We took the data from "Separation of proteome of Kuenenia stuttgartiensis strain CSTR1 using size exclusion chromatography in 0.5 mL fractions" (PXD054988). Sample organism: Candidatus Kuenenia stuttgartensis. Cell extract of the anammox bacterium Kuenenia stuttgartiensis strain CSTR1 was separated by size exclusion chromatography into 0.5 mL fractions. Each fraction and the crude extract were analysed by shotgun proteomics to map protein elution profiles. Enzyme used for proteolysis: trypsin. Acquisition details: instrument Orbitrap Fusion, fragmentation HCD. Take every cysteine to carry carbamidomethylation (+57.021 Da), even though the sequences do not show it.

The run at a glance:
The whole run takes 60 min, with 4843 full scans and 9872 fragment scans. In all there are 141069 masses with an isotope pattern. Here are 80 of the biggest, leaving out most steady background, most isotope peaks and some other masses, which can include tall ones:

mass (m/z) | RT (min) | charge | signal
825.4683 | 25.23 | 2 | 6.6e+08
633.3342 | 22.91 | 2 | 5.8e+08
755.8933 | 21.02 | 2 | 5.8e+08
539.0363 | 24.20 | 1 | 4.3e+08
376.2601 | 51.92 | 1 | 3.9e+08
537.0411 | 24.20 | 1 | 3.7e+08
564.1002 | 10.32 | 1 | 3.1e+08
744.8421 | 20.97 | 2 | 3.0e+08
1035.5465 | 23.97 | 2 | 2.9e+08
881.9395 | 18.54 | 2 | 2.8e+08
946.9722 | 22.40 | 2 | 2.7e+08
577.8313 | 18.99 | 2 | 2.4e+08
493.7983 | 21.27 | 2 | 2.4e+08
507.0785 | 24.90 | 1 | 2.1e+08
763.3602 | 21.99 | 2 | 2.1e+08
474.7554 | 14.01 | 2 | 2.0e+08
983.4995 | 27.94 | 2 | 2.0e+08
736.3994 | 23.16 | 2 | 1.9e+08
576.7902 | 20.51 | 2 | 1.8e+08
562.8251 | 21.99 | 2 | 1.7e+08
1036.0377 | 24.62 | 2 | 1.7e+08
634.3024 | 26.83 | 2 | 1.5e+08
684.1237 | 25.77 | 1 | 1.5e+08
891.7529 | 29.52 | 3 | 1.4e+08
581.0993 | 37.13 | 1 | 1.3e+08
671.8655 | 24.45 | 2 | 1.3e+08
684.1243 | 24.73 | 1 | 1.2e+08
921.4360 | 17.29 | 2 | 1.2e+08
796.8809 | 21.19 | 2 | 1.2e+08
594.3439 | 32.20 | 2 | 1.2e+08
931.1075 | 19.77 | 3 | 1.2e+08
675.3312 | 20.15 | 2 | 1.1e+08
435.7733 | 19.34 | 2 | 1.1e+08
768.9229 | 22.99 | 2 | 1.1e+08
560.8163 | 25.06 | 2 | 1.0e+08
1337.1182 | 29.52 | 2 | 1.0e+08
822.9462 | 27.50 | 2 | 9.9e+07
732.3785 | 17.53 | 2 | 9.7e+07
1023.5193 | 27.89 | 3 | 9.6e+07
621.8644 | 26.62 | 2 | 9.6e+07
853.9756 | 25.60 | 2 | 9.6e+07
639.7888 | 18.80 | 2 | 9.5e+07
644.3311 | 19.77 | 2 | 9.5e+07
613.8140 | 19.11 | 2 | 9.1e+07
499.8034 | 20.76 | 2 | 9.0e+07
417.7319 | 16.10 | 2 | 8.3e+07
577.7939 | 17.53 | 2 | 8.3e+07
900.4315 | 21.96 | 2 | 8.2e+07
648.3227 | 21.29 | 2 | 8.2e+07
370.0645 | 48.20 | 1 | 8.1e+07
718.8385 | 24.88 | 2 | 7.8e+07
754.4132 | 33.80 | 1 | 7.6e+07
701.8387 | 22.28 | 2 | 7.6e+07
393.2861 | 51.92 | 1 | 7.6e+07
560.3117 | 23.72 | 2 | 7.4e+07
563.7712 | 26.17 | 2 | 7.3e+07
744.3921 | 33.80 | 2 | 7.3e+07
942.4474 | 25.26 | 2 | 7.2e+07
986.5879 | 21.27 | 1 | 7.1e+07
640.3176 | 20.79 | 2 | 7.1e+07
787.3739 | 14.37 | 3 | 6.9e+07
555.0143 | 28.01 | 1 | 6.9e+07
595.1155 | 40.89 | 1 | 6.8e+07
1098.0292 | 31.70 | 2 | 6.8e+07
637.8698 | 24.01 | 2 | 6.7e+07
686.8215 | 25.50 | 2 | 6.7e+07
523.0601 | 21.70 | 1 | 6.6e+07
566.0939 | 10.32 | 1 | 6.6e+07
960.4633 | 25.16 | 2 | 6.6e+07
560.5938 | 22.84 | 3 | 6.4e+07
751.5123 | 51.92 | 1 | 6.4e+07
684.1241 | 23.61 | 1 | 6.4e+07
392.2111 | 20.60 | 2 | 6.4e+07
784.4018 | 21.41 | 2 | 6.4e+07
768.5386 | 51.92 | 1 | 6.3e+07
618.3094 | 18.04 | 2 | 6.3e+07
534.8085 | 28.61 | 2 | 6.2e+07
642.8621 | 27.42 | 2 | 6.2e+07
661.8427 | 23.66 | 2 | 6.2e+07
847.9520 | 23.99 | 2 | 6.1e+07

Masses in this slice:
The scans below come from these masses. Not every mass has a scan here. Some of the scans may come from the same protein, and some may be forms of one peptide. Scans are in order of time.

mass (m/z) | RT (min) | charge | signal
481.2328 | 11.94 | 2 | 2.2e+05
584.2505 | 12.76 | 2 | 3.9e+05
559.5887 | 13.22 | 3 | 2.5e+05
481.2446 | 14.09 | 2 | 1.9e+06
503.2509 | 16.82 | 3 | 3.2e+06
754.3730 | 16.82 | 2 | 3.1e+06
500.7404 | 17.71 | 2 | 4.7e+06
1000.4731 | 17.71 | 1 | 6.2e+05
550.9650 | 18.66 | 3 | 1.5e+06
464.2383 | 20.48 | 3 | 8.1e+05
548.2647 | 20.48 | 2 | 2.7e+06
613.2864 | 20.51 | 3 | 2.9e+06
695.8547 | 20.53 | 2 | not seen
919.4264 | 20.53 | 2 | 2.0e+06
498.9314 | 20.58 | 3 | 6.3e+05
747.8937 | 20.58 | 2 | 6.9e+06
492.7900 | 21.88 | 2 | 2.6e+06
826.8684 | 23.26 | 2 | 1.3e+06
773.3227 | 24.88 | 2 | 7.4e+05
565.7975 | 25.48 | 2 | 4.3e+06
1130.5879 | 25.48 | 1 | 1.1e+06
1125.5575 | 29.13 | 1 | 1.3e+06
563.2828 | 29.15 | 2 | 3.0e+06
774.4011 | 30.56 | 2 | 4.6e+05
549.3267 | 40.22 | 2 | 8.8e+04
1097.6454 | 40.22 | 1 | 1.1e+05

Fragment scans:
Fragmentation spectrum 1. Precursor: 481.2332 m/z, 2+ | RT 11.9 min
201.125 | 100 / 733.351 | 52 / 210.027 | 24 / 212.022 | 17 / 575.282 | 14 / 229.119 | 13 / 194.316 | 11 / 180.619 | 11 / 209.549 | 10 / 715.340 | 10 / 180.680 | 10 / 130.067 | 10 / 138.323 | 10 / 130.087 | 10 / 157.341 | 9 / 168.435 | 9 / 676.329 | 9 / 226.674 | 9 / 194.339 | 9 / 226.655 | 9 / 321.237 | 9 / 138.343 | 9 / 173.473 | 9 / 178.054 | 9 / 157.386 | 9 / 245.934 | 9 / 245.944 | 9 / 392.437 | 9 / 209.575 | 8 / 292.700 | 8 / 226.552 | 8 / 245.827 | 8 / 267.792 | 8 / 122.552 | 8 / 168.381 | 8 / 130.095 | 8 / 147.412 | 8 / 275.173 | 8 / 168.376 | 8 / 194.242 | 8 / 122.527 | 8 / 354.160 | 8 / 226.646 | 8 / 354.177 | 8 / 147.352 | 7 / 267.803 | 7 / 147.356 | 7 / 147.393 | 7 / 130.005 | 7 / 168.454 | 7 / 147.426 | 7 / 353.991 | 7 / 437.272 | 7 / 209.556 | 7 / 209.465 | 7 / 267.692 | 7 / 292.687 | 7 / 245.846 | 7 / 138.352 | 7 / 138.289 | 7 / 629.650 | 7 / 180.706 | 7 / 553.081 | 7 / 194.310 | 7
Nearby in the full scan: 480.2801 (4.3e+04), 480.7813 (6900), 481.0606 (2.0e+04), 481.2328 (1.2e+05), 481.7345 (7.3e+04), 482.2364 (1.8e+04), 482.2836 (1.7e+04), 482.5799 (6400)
Assignment: DLGTGNEQK 0.75
Source protein: Chaperone protein DnaK (hsp70, Q1Q6N6, Kuenenia stuttgartiensis), if the peptide is right
Fragment annotation: 275.173 [y2], 575.282 [y5], 676.329 [y6], 733.351 [y7], 229.119 [b2], 130.087 [y1-17], 715.340 [y7-18], 201.125 [a2]

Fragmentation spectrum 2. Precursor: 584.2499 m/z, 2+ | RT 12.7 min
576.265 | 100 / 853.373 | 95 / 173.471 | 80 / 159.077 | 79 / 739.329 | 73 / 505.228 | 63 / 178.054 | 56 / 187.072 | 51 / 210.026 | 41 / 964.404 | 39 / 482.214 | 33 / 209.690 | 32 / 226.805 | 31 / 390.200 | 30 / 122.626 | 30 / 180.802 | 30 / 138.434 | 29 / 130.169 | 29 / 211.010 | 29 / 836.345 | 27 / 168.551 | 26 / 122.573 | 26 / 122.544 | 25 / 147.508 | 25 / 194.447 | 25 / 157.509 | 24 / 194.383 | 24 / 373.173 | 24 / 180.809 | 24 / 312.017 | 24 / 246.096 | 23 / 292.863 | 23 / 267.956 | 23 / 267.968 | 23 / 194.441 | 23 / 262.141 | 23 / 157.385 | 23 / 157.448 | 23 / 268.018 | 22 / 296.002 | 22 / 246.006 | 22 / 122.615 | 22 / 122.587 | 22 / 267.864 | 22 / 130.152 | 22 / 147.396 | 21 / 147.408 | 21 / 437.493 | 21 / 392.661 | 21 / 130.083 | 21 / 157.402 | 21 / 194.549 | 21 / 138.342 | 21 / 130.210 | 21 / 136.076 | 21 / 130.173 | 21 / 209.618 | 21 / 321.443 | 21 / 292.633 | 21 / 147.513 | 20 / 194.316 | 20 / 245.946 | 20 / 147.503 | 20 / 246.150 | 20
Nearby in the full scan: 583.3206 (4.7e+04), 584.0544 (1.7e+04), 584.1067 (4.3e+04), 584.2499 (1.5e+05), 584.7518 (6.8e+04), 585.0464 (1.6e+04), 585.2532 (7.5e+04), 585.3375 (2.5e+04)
Assignment: DAQNYADQDK 0.99
Source protein: Chaperone protein DnaK (hsp70, Q1Q6N6, Kuenenia stuttgartiensis)
Fragment annotation: 262.141 [y2], 390.200 [y3], 505.228 [y4], 576.265 [y5], 739.329 [y6], 853.373 [y7], 187.072 [b2], 373.173 [y3-17], 836.345 [y7-17], 964.404 [y8-17], 482.214 [y8-18^2], 159.077 [a2], 136.076 [Imm-Y]

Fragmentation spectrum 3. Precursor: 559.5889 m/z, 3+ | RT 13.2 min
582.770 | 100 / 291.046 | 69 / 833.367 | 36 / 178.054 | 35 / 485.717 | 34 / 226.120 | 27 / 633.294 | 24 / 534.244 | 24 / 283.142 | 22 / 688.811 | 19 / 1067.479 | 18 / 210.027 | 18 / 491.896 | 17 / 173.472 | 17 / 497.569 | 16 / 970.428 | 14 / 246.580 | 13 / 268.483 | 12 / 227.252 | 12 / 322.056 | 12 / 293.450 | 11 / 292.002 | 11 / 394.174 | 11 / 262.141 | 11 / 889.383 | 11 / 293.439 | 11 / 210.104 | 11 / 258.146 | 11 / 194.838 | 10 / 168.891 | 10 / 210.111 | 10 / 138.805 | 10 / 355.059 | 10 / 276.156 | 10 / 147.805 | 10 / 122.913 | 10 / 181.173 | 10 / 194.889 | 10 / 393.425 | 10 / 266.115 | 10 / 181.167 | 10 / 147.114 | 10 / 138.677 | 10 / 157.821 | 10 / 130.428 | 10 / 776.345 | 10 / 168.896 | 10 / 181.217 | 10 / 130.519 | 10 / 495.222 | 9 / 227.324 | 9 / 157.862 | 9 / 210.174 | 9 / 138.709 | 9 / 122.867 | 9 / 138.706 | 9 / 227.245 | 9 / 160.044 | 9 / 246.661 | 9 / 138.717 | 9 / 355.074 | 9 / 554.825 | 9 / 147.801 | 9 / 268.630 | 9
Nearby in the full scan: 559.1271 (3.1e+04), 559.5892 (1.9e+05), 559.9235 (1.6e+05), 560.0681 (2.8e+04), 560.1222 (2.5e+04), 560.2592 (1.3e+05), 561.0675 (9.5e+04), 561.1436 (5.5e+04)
Assignment: EGPQTPPHGGGEQEEK 0.99
Source protein: Chaperone protein DnaK (hsp70, Q1Q6N6, Kuenenia stuttgartiensis)
Fragment annotation: 147.114 [y1], 276.156 [y2], 776.345 [y7], 833.367 [y8], 970.428 [y9], 485.717 [y9^2], 1067.479 [y10], 534.244 [y10^2], 582.770 [y11^2], 633.294 [y12^2], 497.569 [y14^3], 258.146 [y2-18], 688.811 [y13-17^2], 266.115 [b3-18], 394.174 [b4-18], 495.222 [b5-18], 283.142 [int GPQ]

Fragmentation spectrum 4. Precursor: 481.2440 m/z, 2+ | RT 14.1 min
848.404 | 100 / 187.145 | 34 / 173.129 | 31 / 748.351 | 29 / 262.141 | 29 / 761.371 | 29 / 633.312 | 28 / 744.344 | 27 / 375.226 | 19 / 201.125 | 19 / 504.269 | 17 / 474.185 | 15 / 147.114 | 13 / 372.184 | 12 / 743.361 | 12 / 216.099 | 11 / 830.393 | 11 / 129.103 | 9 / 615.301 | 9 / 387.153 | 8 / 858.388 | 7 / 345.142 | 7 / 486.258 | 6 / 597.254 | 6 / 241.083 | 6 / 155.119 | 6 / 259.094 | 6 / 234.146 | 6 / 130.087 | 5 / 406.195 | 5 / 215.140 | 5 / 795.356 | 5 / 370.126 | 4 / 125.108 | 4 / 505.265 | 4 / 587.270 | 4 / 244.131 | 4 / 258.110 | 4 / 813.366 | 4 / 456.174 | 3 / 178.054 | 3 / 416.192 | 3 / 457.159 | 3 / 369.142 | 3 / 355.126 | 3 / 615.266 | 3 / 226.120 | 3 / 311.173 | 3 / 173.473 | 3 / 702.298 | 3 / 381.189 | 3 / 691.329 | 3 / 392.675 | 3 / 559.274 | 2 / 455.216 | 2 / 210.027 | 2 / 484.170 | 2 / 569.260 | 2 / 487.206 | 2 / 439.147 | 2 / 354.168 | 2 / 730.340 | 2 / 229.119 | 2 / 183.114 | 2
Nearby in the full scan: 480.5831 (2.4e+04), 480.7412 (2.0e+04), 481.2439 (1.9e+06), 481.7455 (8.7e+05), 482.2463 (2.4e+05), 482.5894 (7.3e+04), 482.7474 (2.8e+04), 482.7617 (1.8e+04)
Assignment: LSQEEIDK 0.99
Source protein: Chaperone protein DnaK (hsp70, Q1Q6N6, Kuenenia stuttgartiensis)
Fragment annotation: 147.114 [y1], 262.141 [y2], 375.226 [y3], 504.269 [y4], 633.312 [y5], 761.371 [y6], 381.189 [y6^2], 848.404 [y7], 201.125 [b2], 587.270 [b5], 129.103 [y1-18], 130.087 [y1-17], 244.131 [y2-18], 486.258 [y4-18], 615.301 [y5-18], 743.361 [y6-18], 744.344 [y6-17], 372.184 [y6-18^2], 830.393 [y7-18], 416.192 [y7-17^2], 183.114 [b2-18], 311.173 [b3-18], 569.260 [b5-18], 173.129 [a2], 559.274 [a5], 216.099 [int SQ], 229.119 [int ID], 241.083 [int EE-18], 258.110 [int QE], 259.094 [int EE], 345.142 [int SQE], 369.142 [int QEE-18], 387.153 [int QEE], 474.185 [int SQEE], 487.206 [int EEID]

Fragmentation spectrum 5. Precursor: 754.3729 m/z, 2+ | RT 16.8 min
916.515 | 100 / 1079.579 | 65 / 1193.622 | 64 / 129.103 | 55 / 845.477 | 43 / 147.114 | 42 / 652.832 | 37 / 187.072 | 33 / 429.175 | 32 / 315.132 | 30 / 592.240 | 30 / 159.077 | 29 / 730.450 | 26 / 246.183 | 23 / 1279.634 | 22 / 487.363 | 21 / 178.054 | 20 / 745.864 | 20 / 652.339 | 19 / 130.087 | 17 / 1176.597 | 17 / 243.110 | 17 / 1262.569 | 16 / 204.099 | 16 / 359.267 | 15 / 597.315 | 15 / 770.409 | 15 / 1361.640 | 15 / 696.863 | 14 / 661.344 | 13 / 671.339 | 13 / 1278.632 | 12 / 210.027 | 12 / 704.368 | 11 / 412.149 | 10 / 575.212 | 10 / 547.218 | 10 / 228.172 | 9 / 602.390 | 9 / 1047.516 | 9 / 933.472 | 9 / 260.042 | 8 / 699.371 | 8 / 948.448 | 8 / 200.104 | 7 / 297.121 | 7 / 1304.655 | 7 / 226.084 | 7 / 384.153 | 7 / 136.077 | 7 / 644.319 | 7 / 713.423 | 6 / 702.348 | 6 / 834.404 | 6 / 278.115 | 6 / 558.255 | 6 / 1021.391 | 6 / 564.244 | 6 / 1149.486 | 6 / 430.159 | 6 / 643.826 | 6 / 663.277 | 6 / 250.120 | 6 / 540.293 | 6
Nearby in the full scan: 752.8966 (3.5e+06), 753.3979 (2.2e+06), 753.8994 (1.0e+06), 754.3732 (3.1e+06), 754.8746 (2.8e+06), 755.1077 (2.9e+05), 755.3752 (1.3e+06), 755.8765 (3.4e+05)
Against scan 2, this peptide measures about 340.25 Da heavier. Recurring here: that scan's b2. Moved by the same mass: scan 2's y2 to 602.390 (y5 here), y3 to 730.450 (y6 here), y4 to 845.477 (y7 here), y5 to 916.515 (y8 here), y6 to 1079.579 (y9 here).
Assignment: DAQNYADQDKLVK 0.99
Source protein: Chaperone protein DnaK (hsp70, Q1Q6N6, Kuenenia stuttgartiensis)
Fragment annotation: 147.114 [y1], 246.183 [y2], 359.267 [y3], 487.363 [y4], 602.390 [y5], 730.450 [y6], 845.477 [y7], 916.515 [y8], 1079.579 [y9], 540.293 [y9^2], 1193.622 [y10], 597.315 [y10^2], 661.344 [y11^2], 696.863 [y12^2], 187.072 [b2], 315.132 [b3], 429.175 [b4], 592.240 [b5], 663.277 [b6], 1021.391 [b9], 1149.486 [b10], 1262.569 [b11], 1361.640 [b12], 129.103 [y1-18], 130.087 [y1-17], 228.172 [y2-18], 713.423 [y6-17], 1176.597 [y10-17], 1304.655 [y11-17], 652.339 [y11-18^2], 652.832 [y11-17^2], 297.121 [b3-18], 412.149 [b4-17], 575.212 [b5-17], 159.077 [a2], 564.244 [a5], 745.864 [precursor-17^2], 200.104 [int AQ], 243.110 [int QN], 250.120 [int NY-28], 278.115 [int NY], 430.159 [int ADQD], 136.077 [Imm-Y]

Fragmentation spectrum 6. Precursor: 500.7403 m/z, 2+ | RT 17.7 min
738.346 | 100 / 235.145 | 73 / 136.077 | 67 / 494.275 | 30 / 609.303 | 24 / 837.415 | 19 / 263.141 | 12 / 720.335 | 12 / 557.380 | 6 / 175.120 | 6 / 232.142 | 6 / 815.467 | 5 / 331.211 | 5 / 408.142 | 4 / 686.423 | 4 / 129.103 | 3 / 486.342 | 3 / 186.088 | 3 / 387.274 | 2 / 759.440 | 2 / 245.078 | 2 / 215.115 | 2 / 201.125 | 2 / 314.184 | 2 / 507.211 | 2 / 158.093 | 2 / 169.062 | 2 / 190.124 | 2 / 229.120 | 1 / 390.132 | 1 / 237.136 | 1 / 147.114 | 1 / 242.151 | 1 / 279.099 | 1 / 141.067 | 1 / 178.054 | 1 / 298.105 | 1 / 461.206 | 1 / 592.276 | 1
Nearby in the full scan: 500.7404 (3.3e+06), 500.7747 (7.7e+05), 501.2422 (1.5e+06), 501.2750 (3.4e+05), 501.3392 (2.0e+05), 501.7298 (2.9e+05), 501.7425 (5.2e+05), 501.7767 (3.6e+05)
Assignment: YVEDYVGR 0.99
Source protein: Chaperone protein DnaK (hsp70, Q1Q6N6, Kuenenia stuttgartiensis)
Fragment annotation: 175.120 [y1], 232.142 [y2], 331.211 [y3], 494.275 [y4], 609.303 [y5], 738.346 [y6], 837.415 [y7], 263.141 [b2], 507.211 [b4], 158.093 [y1-17], 215.115 [y2-17], 314.184 [y3-17], 592.276 [y5-17], 720.335 [y6-18], 235.145 [a2], 201.125 [int VE-28], 229.120 [int VE], 245.078 [int ED], 279.099 [int DY], 390.132 [int EDY-18], 408.142 [int EDY], 136.077 [Imm-Y]

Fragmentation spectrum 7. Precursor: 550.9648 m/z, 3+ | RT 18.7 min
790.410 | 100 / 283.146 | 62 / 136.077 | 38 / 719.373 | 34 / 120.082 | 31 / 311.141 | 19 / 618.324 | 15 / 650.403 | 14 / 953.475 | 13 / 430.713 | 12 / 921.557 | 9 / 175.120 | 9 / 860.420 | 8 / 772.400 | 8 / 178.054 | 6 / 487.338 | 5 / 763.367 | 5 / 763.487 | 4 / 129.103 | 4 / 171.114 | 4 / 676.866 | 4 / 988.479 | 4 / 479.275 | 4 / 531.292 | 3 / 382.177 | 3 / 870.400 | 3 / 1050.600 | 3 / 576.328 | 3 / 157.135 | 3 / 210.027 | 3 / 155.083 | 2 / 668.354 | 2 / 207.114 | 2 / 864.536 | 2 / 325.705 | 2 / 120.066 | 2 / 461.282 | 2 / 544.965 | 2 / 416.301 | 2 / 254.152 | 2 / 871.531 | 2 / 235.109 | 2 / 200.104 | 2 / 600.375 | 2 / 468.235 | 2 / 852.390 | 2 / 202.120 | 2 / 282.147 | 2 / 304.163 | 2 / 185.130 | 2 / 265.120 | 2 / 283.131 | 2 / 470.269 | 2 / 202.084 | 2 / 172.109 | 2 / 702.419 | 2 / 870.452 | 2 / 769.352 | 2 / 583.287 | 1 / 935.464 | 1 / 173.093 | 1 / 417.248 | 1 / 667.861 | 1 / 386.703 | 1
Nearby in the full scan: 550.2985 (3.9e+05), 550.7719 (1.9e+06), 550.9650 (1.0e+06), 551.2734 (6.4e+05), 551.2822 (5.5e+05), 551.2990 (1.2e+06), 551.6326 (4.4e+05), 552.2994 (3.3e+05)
Assignment: QAVSNTEGTIYAIKR 0.99
Source protein: Chaperone protein DnaK (hsp70, Q1Q6N6, Kuenenia stuttgartiensis)
Fragment annotation: 175.120 [y1], 416.301 [y3], 487.338 [y4], 650.403 [y5], 325.705 [y5^2], 763.487 [y6], 864.536 [y7], 921.557 [y8], 461.282 [y8^2], 1050.600 [y9], 576.328 [y10^2], 676.866 [y12^2], 200.104 [b2], 667.861 [y12-18^2], 668.354 [y12-17^2], 282.147 [b3-17], 583.287 [b6-18], 769.352 [b8-18], 870.400 [b9-18], 172.109 [a2], 544.965 [precursor-18^3], 136.077 [Imm-Y]
Likely interfering peptide: FYATSNLER [z=2] - 304.163 [y2], 311.141 [b2], 382.177 [b3], 417.248 [y3], 531.292 [y4], 618.324 [y5], 719.373 [y6], 790.410 [y7], 953.475 [y8]

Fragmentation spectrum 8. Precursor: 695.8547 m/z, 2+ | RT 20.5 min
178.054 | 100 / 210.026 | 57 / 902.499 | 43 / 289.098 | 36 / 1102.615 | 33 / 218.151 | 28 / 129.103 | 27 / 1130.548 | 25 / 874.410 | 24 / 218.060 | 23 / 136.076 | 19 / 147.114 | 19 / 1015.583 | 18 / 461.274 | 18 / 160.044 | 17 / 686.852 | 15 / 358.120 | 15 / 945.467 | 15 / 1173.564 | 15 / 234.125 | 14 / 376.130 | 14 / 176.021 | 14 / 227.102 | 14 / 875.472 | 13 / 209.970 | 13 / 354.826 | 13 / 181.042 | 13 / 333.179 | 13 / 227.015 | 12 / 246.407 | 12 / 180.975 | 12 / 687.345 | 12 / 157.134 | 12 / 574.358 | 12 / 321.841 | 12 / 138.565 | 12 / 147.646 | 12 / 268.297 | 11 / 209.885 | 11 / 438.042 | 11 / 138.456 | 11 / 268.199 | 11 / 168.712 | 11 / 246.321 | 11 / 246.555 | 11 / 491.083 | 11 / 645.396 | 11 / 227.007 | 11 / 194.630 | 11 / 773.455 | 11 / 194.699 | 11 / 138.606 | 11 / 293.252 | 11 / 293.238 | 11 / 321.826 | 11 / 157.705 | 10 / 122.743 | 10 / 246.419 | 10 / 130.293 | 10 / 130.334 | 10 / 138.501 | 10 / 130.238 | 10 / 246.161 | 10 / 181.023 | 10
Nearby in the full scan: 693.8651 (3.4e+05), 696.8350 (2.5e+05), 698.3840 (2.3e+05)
Assignment: CGASIEQALKDAK 0.99
Source protein: Chaperone protein DnaK (hsp70, Q1Q6N6, Kuenenia stuttgartiensis)
Fragment annotation: 147.114 [y1], 218.151 [y2], 333.179 [y3], 461.274 [y4], 574.358 [y5], 645.396 [y6], 773.455 [y7], 902.499 [y8], 1015.583 [y9], 1102.615 [y10], 218.060 [b2], 289.098 [b3], 376.130 [b4], 1173.564 [b11], 129.103 [y1-18], 358.120 [b4-18], 686.852 [precursor-18^2], 687.345 [precursor-17^2]

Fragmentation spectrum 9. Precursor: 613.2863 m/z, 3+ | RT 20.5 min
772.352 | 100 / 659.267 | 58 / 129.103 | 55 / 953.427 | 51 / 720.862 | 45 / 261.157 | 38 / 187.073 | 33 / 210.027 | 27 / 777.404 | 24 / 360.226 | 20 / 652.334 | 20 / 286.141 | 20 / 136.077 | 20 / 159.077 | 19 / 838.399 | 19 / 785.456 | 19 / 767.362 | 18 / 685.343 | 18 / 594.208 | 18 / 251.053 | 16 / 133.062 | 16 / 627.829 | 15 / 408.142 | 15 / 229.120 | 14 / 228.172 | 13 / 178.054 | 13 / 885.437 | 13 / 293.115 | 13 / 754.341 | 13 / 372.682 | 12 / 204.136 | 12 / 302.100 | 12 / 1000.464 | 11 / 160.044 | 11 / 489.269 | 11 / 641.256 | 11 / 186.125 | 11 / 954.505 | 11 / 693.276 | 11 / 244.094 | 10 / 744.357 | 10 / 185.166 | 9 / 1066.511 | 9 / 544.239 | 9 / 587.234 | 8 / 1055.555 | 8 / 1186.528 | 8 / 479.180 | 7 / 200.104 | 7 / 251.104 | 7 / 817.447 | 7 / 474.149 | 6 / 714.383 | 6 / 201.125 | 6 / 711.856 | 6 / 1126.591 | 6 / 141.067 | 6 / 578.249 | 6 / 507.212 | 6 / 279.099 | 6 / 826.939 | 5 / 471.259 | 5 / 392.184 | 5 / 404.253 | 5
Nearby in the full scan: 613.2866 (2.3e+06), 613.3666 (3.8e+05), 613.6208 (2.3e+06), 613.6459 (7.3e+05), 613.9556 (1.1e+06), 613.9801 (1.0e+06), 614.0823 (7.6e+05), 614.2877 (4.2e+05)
Assignment: GKGGEDDIIDADYEVKN 0.99
Source protein: Chaperone protein DnaK (hsp70, Q1Q6N6, Kuenenia stuttgartiensis)
Fragment annotation: 133.062 [y1], 261.157 [y2], 360.226 [y3], 489.269 [y4], 652.334 [y5], 767.362 [y6], 838.399 [y7], 953.427 [y8], 1066.511 [y9], 186.125 [b2], 544.239 [b6], 659.267 [b7], 772.352 [b8], 885.437 [b9], 1000.464 [b10], 1186.528 [b12], 471.259 [y4-18], 641.256 [b7-18], 754.341 [b8-18], 744.357 [a8], 159.077 [int GE-28], 187.073 [int GE], 201.125 [int DI-28], 228.172 [int VK], 229.120 [int DI], 244.094 [int GGE], 251.104 [int DY-28], 279.099 [int DY], 293.115 [int YE], 302.100 [int GED], 392.184 [int YEV], 408.142 [int DYE], 479.180 [int ADYE], 507.212 [int DYEV], 136.077 [Imm-Y]

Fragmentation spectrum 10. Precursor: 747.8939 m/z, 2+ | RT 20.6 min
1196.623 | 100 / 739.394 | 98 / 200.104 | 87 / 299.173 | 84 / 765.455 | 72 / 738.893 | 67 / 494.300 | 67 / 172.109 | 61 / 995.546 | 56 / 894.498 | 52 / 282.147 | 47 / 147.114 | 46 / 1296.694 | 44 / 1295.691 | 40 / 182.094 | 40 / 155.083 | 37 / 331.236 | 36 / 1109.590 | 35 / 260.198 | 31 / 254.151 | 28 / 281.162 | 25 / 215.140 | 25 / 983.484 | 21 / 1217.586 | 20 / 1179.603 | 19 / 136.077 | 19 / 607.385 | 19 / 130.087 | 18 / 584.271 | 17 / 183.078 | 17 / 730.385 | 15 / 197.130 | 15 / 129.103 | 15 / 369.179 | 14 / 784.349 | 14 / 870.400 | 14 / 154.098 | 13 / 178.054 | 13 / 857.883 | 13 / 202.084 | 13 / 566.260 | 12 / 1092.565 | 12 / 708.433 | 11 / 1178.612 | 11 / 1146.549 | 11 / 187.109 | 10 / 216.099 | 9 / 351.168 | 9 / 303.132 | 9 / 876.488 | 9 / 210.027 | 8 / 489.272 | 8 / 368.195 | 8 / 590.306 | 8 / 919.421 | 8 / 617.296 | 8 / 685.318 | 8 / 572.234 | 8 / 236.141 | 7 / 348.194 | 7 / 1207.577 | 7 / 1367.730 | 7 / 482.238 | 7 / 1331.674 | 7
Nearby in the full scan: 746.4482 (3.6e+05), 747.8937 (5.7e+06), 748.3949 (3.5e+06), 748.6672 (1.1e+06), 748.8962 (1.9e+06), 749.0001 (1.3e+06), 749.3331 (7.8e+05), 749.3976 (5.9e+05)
Against scan 7, this peptide measures about 156.10 Da lighter. The peaks in common include that scan's b2. Moved by the same mass: that scan's y3 to 260.198 (y2 here), y4 to 331.236 (y3 here), y5 to 494.300 (y4 here), y6 to 607.385 (y5 here), y7 to 708.433 (y6 here).
Assignment: QAVSNTEGTIYAIK 0.99
Source protein: Chaperone protein DnaK (hsp70, Q1Q6N6, Kuenenia stuttgartiensis)
Fragment annotation: 147.114 [y1], 260.198 [y2], 331.236 [y3], 494.300 [y4], 607.385 [y5], 708.433 [y6], 765.455 [y7], 894.498 [y8], 995.546 [y9], 1109.590 [y10], 1196.623 [y11], 1295.691 [y12], 200.104 [b2], 299.173 [b3], 129.103 [y1-18], 130.087 [y1-17], 876.488 [y8-18], 489.272 [y9-18^2], 1092.565 [y10-17], 1178.612 [y11-18], 1179.603 [y11-17], 590.306 [y11-17^2], 182.094 [b2-18], 183.078 [b2-17], 281.162 [b3-18], 282.147 [b3-17], 368.195 [b4-18], 369.179 [b4-17], 482.238 [b5-18], 584.271 [b6-17], 870.400 [b9-18], 983.484 [b10-18], 1146.549 [b11-18], 1217.586 [b12-18], 172.109 [a2], 738.893 [precursor-18^2], 187.109 [int VS], 197.130 [int TI-18], 202.084 [int SN], 215.140 [int TI], 216.099 [int NT], 303.132 [int SNT], 348.194 [int IYA], 136.077 [Imm-Y], 739.394 [precursor-18^2 iso1], 1296.694 [y12 iso1]

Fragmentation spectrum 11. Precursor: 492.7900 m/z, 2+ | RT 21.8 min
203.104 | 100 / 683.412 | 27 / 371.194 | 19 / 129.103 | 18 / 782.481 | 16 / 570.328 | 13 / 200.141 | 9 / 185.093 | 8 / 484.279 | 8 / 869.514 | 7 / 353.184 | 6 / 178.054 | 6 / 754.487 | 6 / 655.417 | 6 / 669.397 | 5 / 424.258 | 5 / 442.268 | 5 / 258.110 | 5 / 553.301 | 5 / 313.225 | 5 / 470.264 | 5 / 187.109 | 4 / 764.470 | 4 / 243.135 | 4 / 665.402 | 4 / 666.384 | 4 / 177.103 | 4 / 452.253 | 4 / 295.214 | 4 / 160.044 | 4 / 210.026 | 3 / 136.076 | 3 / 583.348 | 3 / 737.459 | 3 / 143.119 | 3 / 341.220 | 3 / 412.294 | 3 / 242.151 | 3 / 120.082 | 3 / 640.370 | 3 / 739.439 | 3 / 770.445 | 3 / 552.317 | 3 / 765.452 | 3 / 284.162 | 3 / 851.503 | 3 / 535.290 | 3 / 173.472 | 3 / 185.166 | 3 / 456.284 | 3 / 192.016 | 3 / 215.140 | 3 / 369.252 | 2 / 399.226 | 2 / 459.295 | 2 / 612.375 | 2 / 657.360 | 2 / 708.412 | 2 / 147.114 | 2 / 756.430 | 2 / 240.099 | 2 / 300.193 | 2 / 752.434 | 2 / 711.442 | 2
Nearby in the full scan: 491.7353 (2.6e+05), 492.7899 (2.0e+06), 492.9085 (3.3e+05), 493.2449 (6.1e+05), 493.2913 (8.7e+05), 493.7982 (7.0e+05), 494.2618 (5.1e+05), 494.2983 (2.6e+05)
Assignment: AKIEQLVSP 0.98
Source protein: Chaperone protein DnaK (hsp70, Q1Q6N6, Kuenenia stuttgartiensis)
Fragment annotation: 203.104 [y2], 200.141 [b2], 313.225 [b3], 442.268 [b4], 570.328 [b5], 683.412 [b6], 782.481 [b7], 869.514 [b8], 185.093 [y2-18], 284.162 [y3-18], 295.214 [b3-18], 424.258 [b4-18], 552.317 [b5-18], 553.301 [b5-17], 665.402 [b6-18], 666.384 [b6-17], 764.470 [b7-18], 765.452 [b7-17], 851.503 [b8-18], 655.417 [a6], 754.487 [a7], 484.279 [precursor-17^2], 187.109 [int VS], 215.140 [int IE-28], 240.099 [int EQ-18], 242.151 [int QL], 243.135 [int IE], 258.110 [int EQ], 300.193 [int LVS], 341.220 [int QLV], 353.184 [int IEQ-18], 371.194 [int IEQ], 470.264 [int EQLV]

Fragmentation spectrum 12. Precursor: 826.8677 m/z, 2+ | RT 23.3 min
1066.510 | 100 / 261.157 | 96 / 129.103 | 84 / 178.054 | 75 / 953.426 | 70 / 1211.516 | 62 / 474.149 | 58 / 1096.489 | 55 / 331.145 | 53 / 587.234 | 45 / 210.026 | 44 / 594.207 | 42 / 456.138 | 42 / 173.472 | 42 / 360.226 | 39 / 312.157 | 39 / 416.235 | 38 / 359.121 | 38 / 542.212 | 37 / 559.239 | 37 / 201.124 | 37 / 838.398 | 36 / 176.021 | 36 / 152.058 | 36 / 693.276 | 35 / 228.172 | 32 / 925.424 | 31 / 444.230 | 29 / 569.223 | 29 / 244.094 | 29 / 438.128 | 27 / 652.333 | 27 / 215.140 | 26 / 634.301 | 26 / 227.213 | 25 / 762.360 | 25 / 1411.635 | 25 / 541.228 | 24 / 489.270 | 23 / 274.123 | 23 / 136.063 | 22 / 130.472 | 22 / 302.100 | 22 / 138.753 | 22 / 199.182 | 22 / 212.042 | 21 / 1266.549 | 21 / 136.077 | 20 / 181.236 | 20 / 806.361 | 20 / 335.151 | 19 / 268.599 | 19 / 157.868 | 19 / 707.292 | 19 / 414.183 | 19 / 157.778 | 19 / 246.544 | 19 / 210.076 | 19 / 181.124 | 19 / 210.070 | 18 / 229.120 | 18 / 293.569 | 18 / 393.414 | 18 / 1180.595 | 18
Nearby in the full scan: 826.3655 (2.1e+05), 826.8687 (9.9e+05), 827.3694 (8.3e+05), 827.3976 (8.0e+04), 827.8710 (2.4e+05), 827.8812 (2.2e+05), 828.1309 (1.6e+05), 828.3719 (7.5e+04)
Against scan 9, the neutral mass is about 185.12 Da lighter. Recurring here: that scan's y2, y3, y4, y5, y7, y8 and y9. Moved by the same mass: scan 9's b6 to 359.121 (b4 here), b7 to 474.149 (b5 here), b8 to 587.234 (b6 here).
Assignment: GGEDDIIDADYEVKN 0.99
Source protein: Chaperone protein DnaK (hsp70, Q1Q6N6, Kuenenia stuttgartiensis)
Fragment annotation: 261.157 [y2], 360.226 [y3], 489.270 [y4], 652.333 [y5], 838.398 [y7], 953.426 [y8], 1066.510 [y9], 244.094 [b3], 359.121 [b4], 474.149 [b5], 587.234 [b6], 456.138 [b5-18], 569.223 [b6-18], 559.239 [a6], 302.100 [int GED], 136.077 [Imm-Y]

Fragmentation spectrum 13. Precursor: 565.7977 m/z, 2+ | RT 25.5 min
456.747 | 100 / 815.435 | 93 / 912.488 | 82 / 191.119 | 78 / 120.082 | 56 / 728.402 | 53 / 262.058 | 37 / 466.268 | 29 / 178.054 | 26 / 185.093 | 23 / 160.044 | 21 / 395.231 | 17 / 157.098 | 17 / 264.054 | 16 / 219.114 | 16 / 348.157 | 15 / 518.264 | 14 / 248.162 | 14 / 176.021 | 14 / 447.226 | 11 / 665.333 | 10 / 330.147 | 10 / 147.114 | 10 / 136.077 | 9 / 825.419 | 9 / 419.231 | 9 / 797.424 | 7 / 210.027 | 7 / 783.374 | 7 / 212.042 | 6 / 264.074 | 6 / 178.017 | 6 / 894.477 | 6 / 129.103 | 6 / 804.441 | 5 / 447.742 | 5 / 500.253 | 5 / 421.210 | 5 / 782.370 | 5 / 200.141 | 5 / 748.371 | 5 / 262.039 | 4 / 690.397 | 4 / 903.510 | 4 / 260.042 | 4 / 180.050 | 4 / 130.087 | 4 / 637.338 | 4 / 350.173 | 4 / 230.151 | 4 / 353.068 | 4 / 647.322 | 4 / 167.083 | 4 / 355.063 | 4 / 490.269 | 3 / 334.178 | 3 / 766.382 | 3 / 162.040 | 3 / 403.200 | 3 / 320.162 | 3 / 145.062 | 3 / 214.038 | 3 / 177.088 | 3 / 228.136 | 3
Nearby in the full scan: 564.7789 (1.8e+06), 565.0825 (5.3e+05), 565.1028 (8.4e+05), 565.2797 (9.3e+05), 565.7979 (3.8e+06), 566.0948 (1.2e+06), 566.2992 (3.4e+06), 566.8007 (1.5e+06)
Assignment: AFPSYVAFTK 0.99
Source protein: Chaperone protein DnaK (hsp70, Q1Q6N6, Kuenenia stuttgartiensis)
Fragment annotation: 147.114 [y1], 248.162 [y2], 395.231 [y3], 466.268 [y4], 728.402 [y6], 815.435 [y7], 912.488 [y8], 456.747 [y8^2], 219.114 [b2], 403.200 [b4], 665.333 [b6], 129.103 [y1-18], 130.087 [y1-17], 230.151 [y2-18], 797.424 [y7-18], 894.477 [y8-18], 447.742 [y8-18^2], 647.322 [b6-18], 191.119 [a2], 637.338 [a6], 157.098 [int PS-28], 167.083 [int PS-18], 185.093 [int PS], 320.162 [int AFT], 330.147 [int PSY-18], 334.178 [int YVA], 348.157 [int PSY], 350.173 [int SYV], 419.231 [int VAFT], 421.210 [int SYVA], 447.226 [int PSYV], 518.264 [int PSYVA], 120.082 [Imm-F], 136.077 [Imm-Y]

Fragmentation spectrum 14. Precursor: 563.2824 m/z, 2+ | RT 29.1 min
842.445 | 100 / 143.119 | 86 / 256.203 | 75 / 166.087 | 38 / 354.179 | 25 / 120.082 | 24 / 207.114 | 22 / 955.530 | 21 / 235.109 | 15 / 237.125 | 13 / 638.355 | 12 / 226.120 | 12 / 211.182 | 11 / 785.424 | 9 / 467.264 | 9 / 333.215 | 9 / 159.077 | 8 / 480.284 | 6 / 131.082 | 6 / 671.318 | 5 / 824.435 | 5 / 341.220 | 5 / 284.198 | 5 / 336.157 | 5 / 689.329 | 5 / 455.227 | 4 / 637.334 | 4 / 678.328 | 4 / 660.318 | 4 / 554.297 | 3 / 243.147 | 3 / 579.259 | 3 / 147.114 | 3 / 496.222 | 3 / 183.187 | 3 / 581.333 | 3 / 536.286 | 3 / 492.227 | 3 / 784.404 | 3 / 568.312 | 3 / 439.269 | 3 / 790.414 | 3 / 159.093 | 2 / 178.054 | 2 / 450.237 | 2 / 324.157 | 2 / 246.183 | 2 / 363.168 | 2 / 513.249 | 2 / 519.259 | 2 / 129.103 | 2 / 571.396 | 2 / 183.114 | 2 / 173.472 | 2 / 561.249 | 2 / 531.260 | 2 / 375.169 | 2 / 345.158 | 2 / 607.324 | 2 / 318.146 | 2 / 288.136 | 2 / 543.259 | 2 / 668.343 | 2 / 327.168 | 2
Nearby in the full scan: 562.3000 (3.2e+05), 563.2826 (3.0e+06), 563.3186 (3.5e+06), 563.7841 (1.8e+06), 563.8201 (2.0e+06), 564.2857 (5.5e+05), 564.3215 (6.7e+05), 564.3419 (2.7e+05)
Assignment: SFTPQQISAF 0.99
Source protein: Chaperone protein DnaK (hsp70, Q1Q6N6, Kuenenia stuttgartiensis)
Fragment annotation: 166.087 [y1], 237.125 [y2], 324.157 [y3], 790.414 [y7], 235.109 [b2], 336.157 [b3], 689.329 [b6], 318.146 [b3-18], 543.259 [b5-18], 671.318 [b6-18], 784.404 [b7-18], 207.114 [a2], 327.168 [int TPQ], 354.179 [int PQQ], 455.227 [int TPQQ], 467.264 [int PQQI], 554.297 [int PQQIS], 120.082 [Imm-F]

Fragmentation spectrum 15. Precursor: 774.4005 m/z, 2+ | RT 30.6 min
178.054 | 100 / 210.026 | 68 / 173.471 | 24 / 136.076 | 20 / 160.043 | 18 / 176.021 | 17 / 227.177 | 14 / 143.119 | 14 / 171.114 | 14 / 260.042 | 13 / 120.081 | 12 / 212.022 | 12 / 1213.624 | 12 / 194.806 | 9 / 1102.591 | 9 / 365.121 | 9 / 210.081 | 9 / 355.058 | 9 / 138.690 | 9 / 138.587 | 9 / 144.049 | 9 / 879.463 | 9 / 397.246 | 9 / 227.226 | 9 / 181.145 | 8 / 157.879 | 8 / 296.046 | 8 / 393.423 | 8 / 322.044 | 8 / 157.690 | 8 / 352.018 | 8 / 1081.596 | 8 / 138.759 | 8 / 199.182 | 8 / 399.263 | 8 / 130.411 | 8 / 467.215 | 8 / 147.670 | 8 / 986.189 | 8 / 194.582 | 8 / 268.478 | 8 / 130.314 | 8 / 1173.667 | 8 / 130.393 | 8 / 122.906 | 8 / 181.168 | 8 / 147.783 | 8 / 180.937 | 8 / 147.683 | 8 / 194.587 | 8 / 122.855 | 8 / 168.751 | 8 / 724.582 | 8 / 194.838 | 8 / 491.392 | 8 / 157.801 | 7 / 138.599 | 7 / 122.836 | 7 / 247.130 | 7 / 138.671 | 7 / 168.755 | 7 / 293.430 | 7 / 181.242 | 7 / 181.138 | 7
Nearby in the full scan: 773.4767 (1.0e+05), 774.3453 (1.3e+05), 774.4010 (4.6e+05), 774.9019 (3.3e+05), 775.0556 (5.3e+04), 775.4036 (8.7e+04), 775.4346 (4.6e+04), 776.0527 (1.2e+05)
Assignment: IINEPTAASLAYGLD 0.45
Source protein: Chaperone protein DnaK (hsp70, Q1Q6N6, Kuenenia stuttgartiensis), if the peptide is right
Fragment annotation: 247.130 [y2], 467.215 [y4], 227.177 [b2], 1081.596 [b11], 879.463 [b9-18], 199.182 [a2], 136.076 [Imm-Y]

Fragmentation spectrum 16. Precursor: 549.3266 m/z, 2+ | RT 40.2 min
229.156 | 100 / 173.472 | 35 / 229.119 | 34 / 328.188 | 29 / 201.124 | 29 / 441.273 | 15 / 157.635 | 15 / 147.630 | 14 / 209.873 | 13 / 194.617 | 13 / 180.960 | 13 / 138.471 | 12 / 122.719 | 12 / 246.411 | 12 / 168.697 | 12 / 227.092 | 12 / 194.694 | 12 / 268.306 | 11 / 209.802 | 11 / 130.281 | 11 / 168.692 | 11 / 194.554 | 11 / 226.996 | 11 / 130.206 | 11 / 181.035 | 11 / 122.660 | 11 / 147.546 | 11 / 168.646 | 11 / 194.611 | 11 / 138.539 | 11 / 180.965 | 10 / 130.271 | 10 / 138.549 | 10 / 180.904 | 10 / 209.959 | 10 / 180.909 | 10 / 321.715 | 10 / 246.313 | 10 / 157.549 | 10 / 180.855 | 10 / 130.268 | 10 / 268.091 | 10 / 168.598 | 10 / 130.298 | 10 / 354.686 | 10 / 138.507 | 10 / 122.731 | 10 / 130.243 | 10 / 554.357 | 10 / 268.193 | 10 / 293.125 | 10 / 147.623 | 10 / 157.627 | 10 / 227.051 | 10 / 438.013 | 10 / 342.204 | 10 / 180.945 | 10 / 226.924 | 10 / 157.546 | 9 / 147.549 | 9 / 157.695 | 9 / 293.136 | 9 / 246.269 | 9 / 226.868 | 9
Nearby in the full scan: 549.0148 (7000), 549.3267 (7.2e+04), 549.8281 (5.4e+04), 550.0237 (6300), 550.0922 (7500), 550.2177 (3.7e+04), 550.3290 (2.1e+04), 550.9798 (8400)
Assignment: DLVLLDVTPL 0.98
Source protein: Chaperone protein DnaK (hsp70, Q1Q6N6, Kuenenia stuttgartiensis)
Fragment annotation: 229.156 [y2], 229.119 [b2], 328.188 [b3], 441.273 [b4], 554.357 [b5], 201.124 [a2], 342.204 [int LLD]

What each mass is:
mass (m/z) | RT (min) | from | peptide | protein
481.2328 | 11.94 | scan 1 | DLGTGNEQK (uncertain) | hsp70, if the peptide is right
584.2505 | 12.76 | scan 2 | DAQNYADQDK | hsp70
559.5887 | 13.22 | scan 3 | EGPQTPPHGGGEQEEK | hsp70
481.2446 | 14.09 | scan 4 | LSQEEIDK | hsp70
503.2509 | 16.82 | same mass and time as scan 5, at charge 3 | DAQNYADQDKLVK | hsp70
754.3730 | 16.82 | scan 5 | DAQNYADQDKLVK | hsp70
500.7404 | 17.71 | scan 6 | YVEDYVGR | hsp70
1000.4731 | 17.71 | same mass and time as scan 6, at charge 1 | YVEDYVGR | hsp70
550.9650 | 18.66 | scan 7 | QAVSNTEGTIYAIKR | hsp70
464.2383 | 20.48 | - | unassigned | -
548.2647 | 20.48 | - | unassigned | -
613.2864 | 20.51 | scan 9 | GKGGEDDIIDADYEVKN | hsp70
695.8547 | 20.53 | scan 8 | CGASIEQALKDAK | hsp70
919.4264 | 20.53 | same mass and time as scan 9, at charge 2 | GKGGEDDIIDADYEVKN | hsp70
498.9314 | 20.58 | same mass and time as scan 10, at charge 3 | QAVSNTEGTIYAIK | hsp70
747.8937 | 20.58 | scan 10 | QAVSNTEGTIYAIK | hsp70
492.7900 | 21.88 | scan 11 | AKIEQLVSP | hsp70
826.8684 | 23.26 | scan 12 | GGEDDIIDADYEVKN | hsp70
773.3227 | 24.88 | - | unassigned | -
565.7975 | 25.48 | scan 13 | AFPSYVAFTK | hsp70
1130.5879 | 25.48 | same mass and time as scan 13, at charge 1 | AFPSYVAFTK | hsp70
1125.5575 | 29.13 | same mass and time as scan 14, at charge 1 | SFTPQQISAF | hsp70
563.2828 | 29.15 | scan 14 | SFTPQQISAF | hsp70
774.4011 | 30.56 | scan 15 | IINEPTAASLAYGLD (only a guess) | hsp70, if the peptide is right
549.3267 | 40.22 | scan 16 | DLVLLDVTPL | hsp70
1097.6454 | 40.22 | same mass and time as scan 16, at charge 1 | DLVLLDVTPL | hsp70

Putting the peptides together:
- Scans 2, 3, 4, 5, 6, 7, 8, 9, 10, 11, 12, 13, 14 and 16: 14 peptides of Chaperone protein DnaK (hsp70, Q1Q6N6, Kuenenia stuttgartiensis). These scans cover residues 39-48, 61-75, 89-98, 279-287, 292-304, 328-335, 364-373, 483-490, 494-506, 586-601 and 606-622 of its 622 residues. Scans 1 and 15 may belong here too.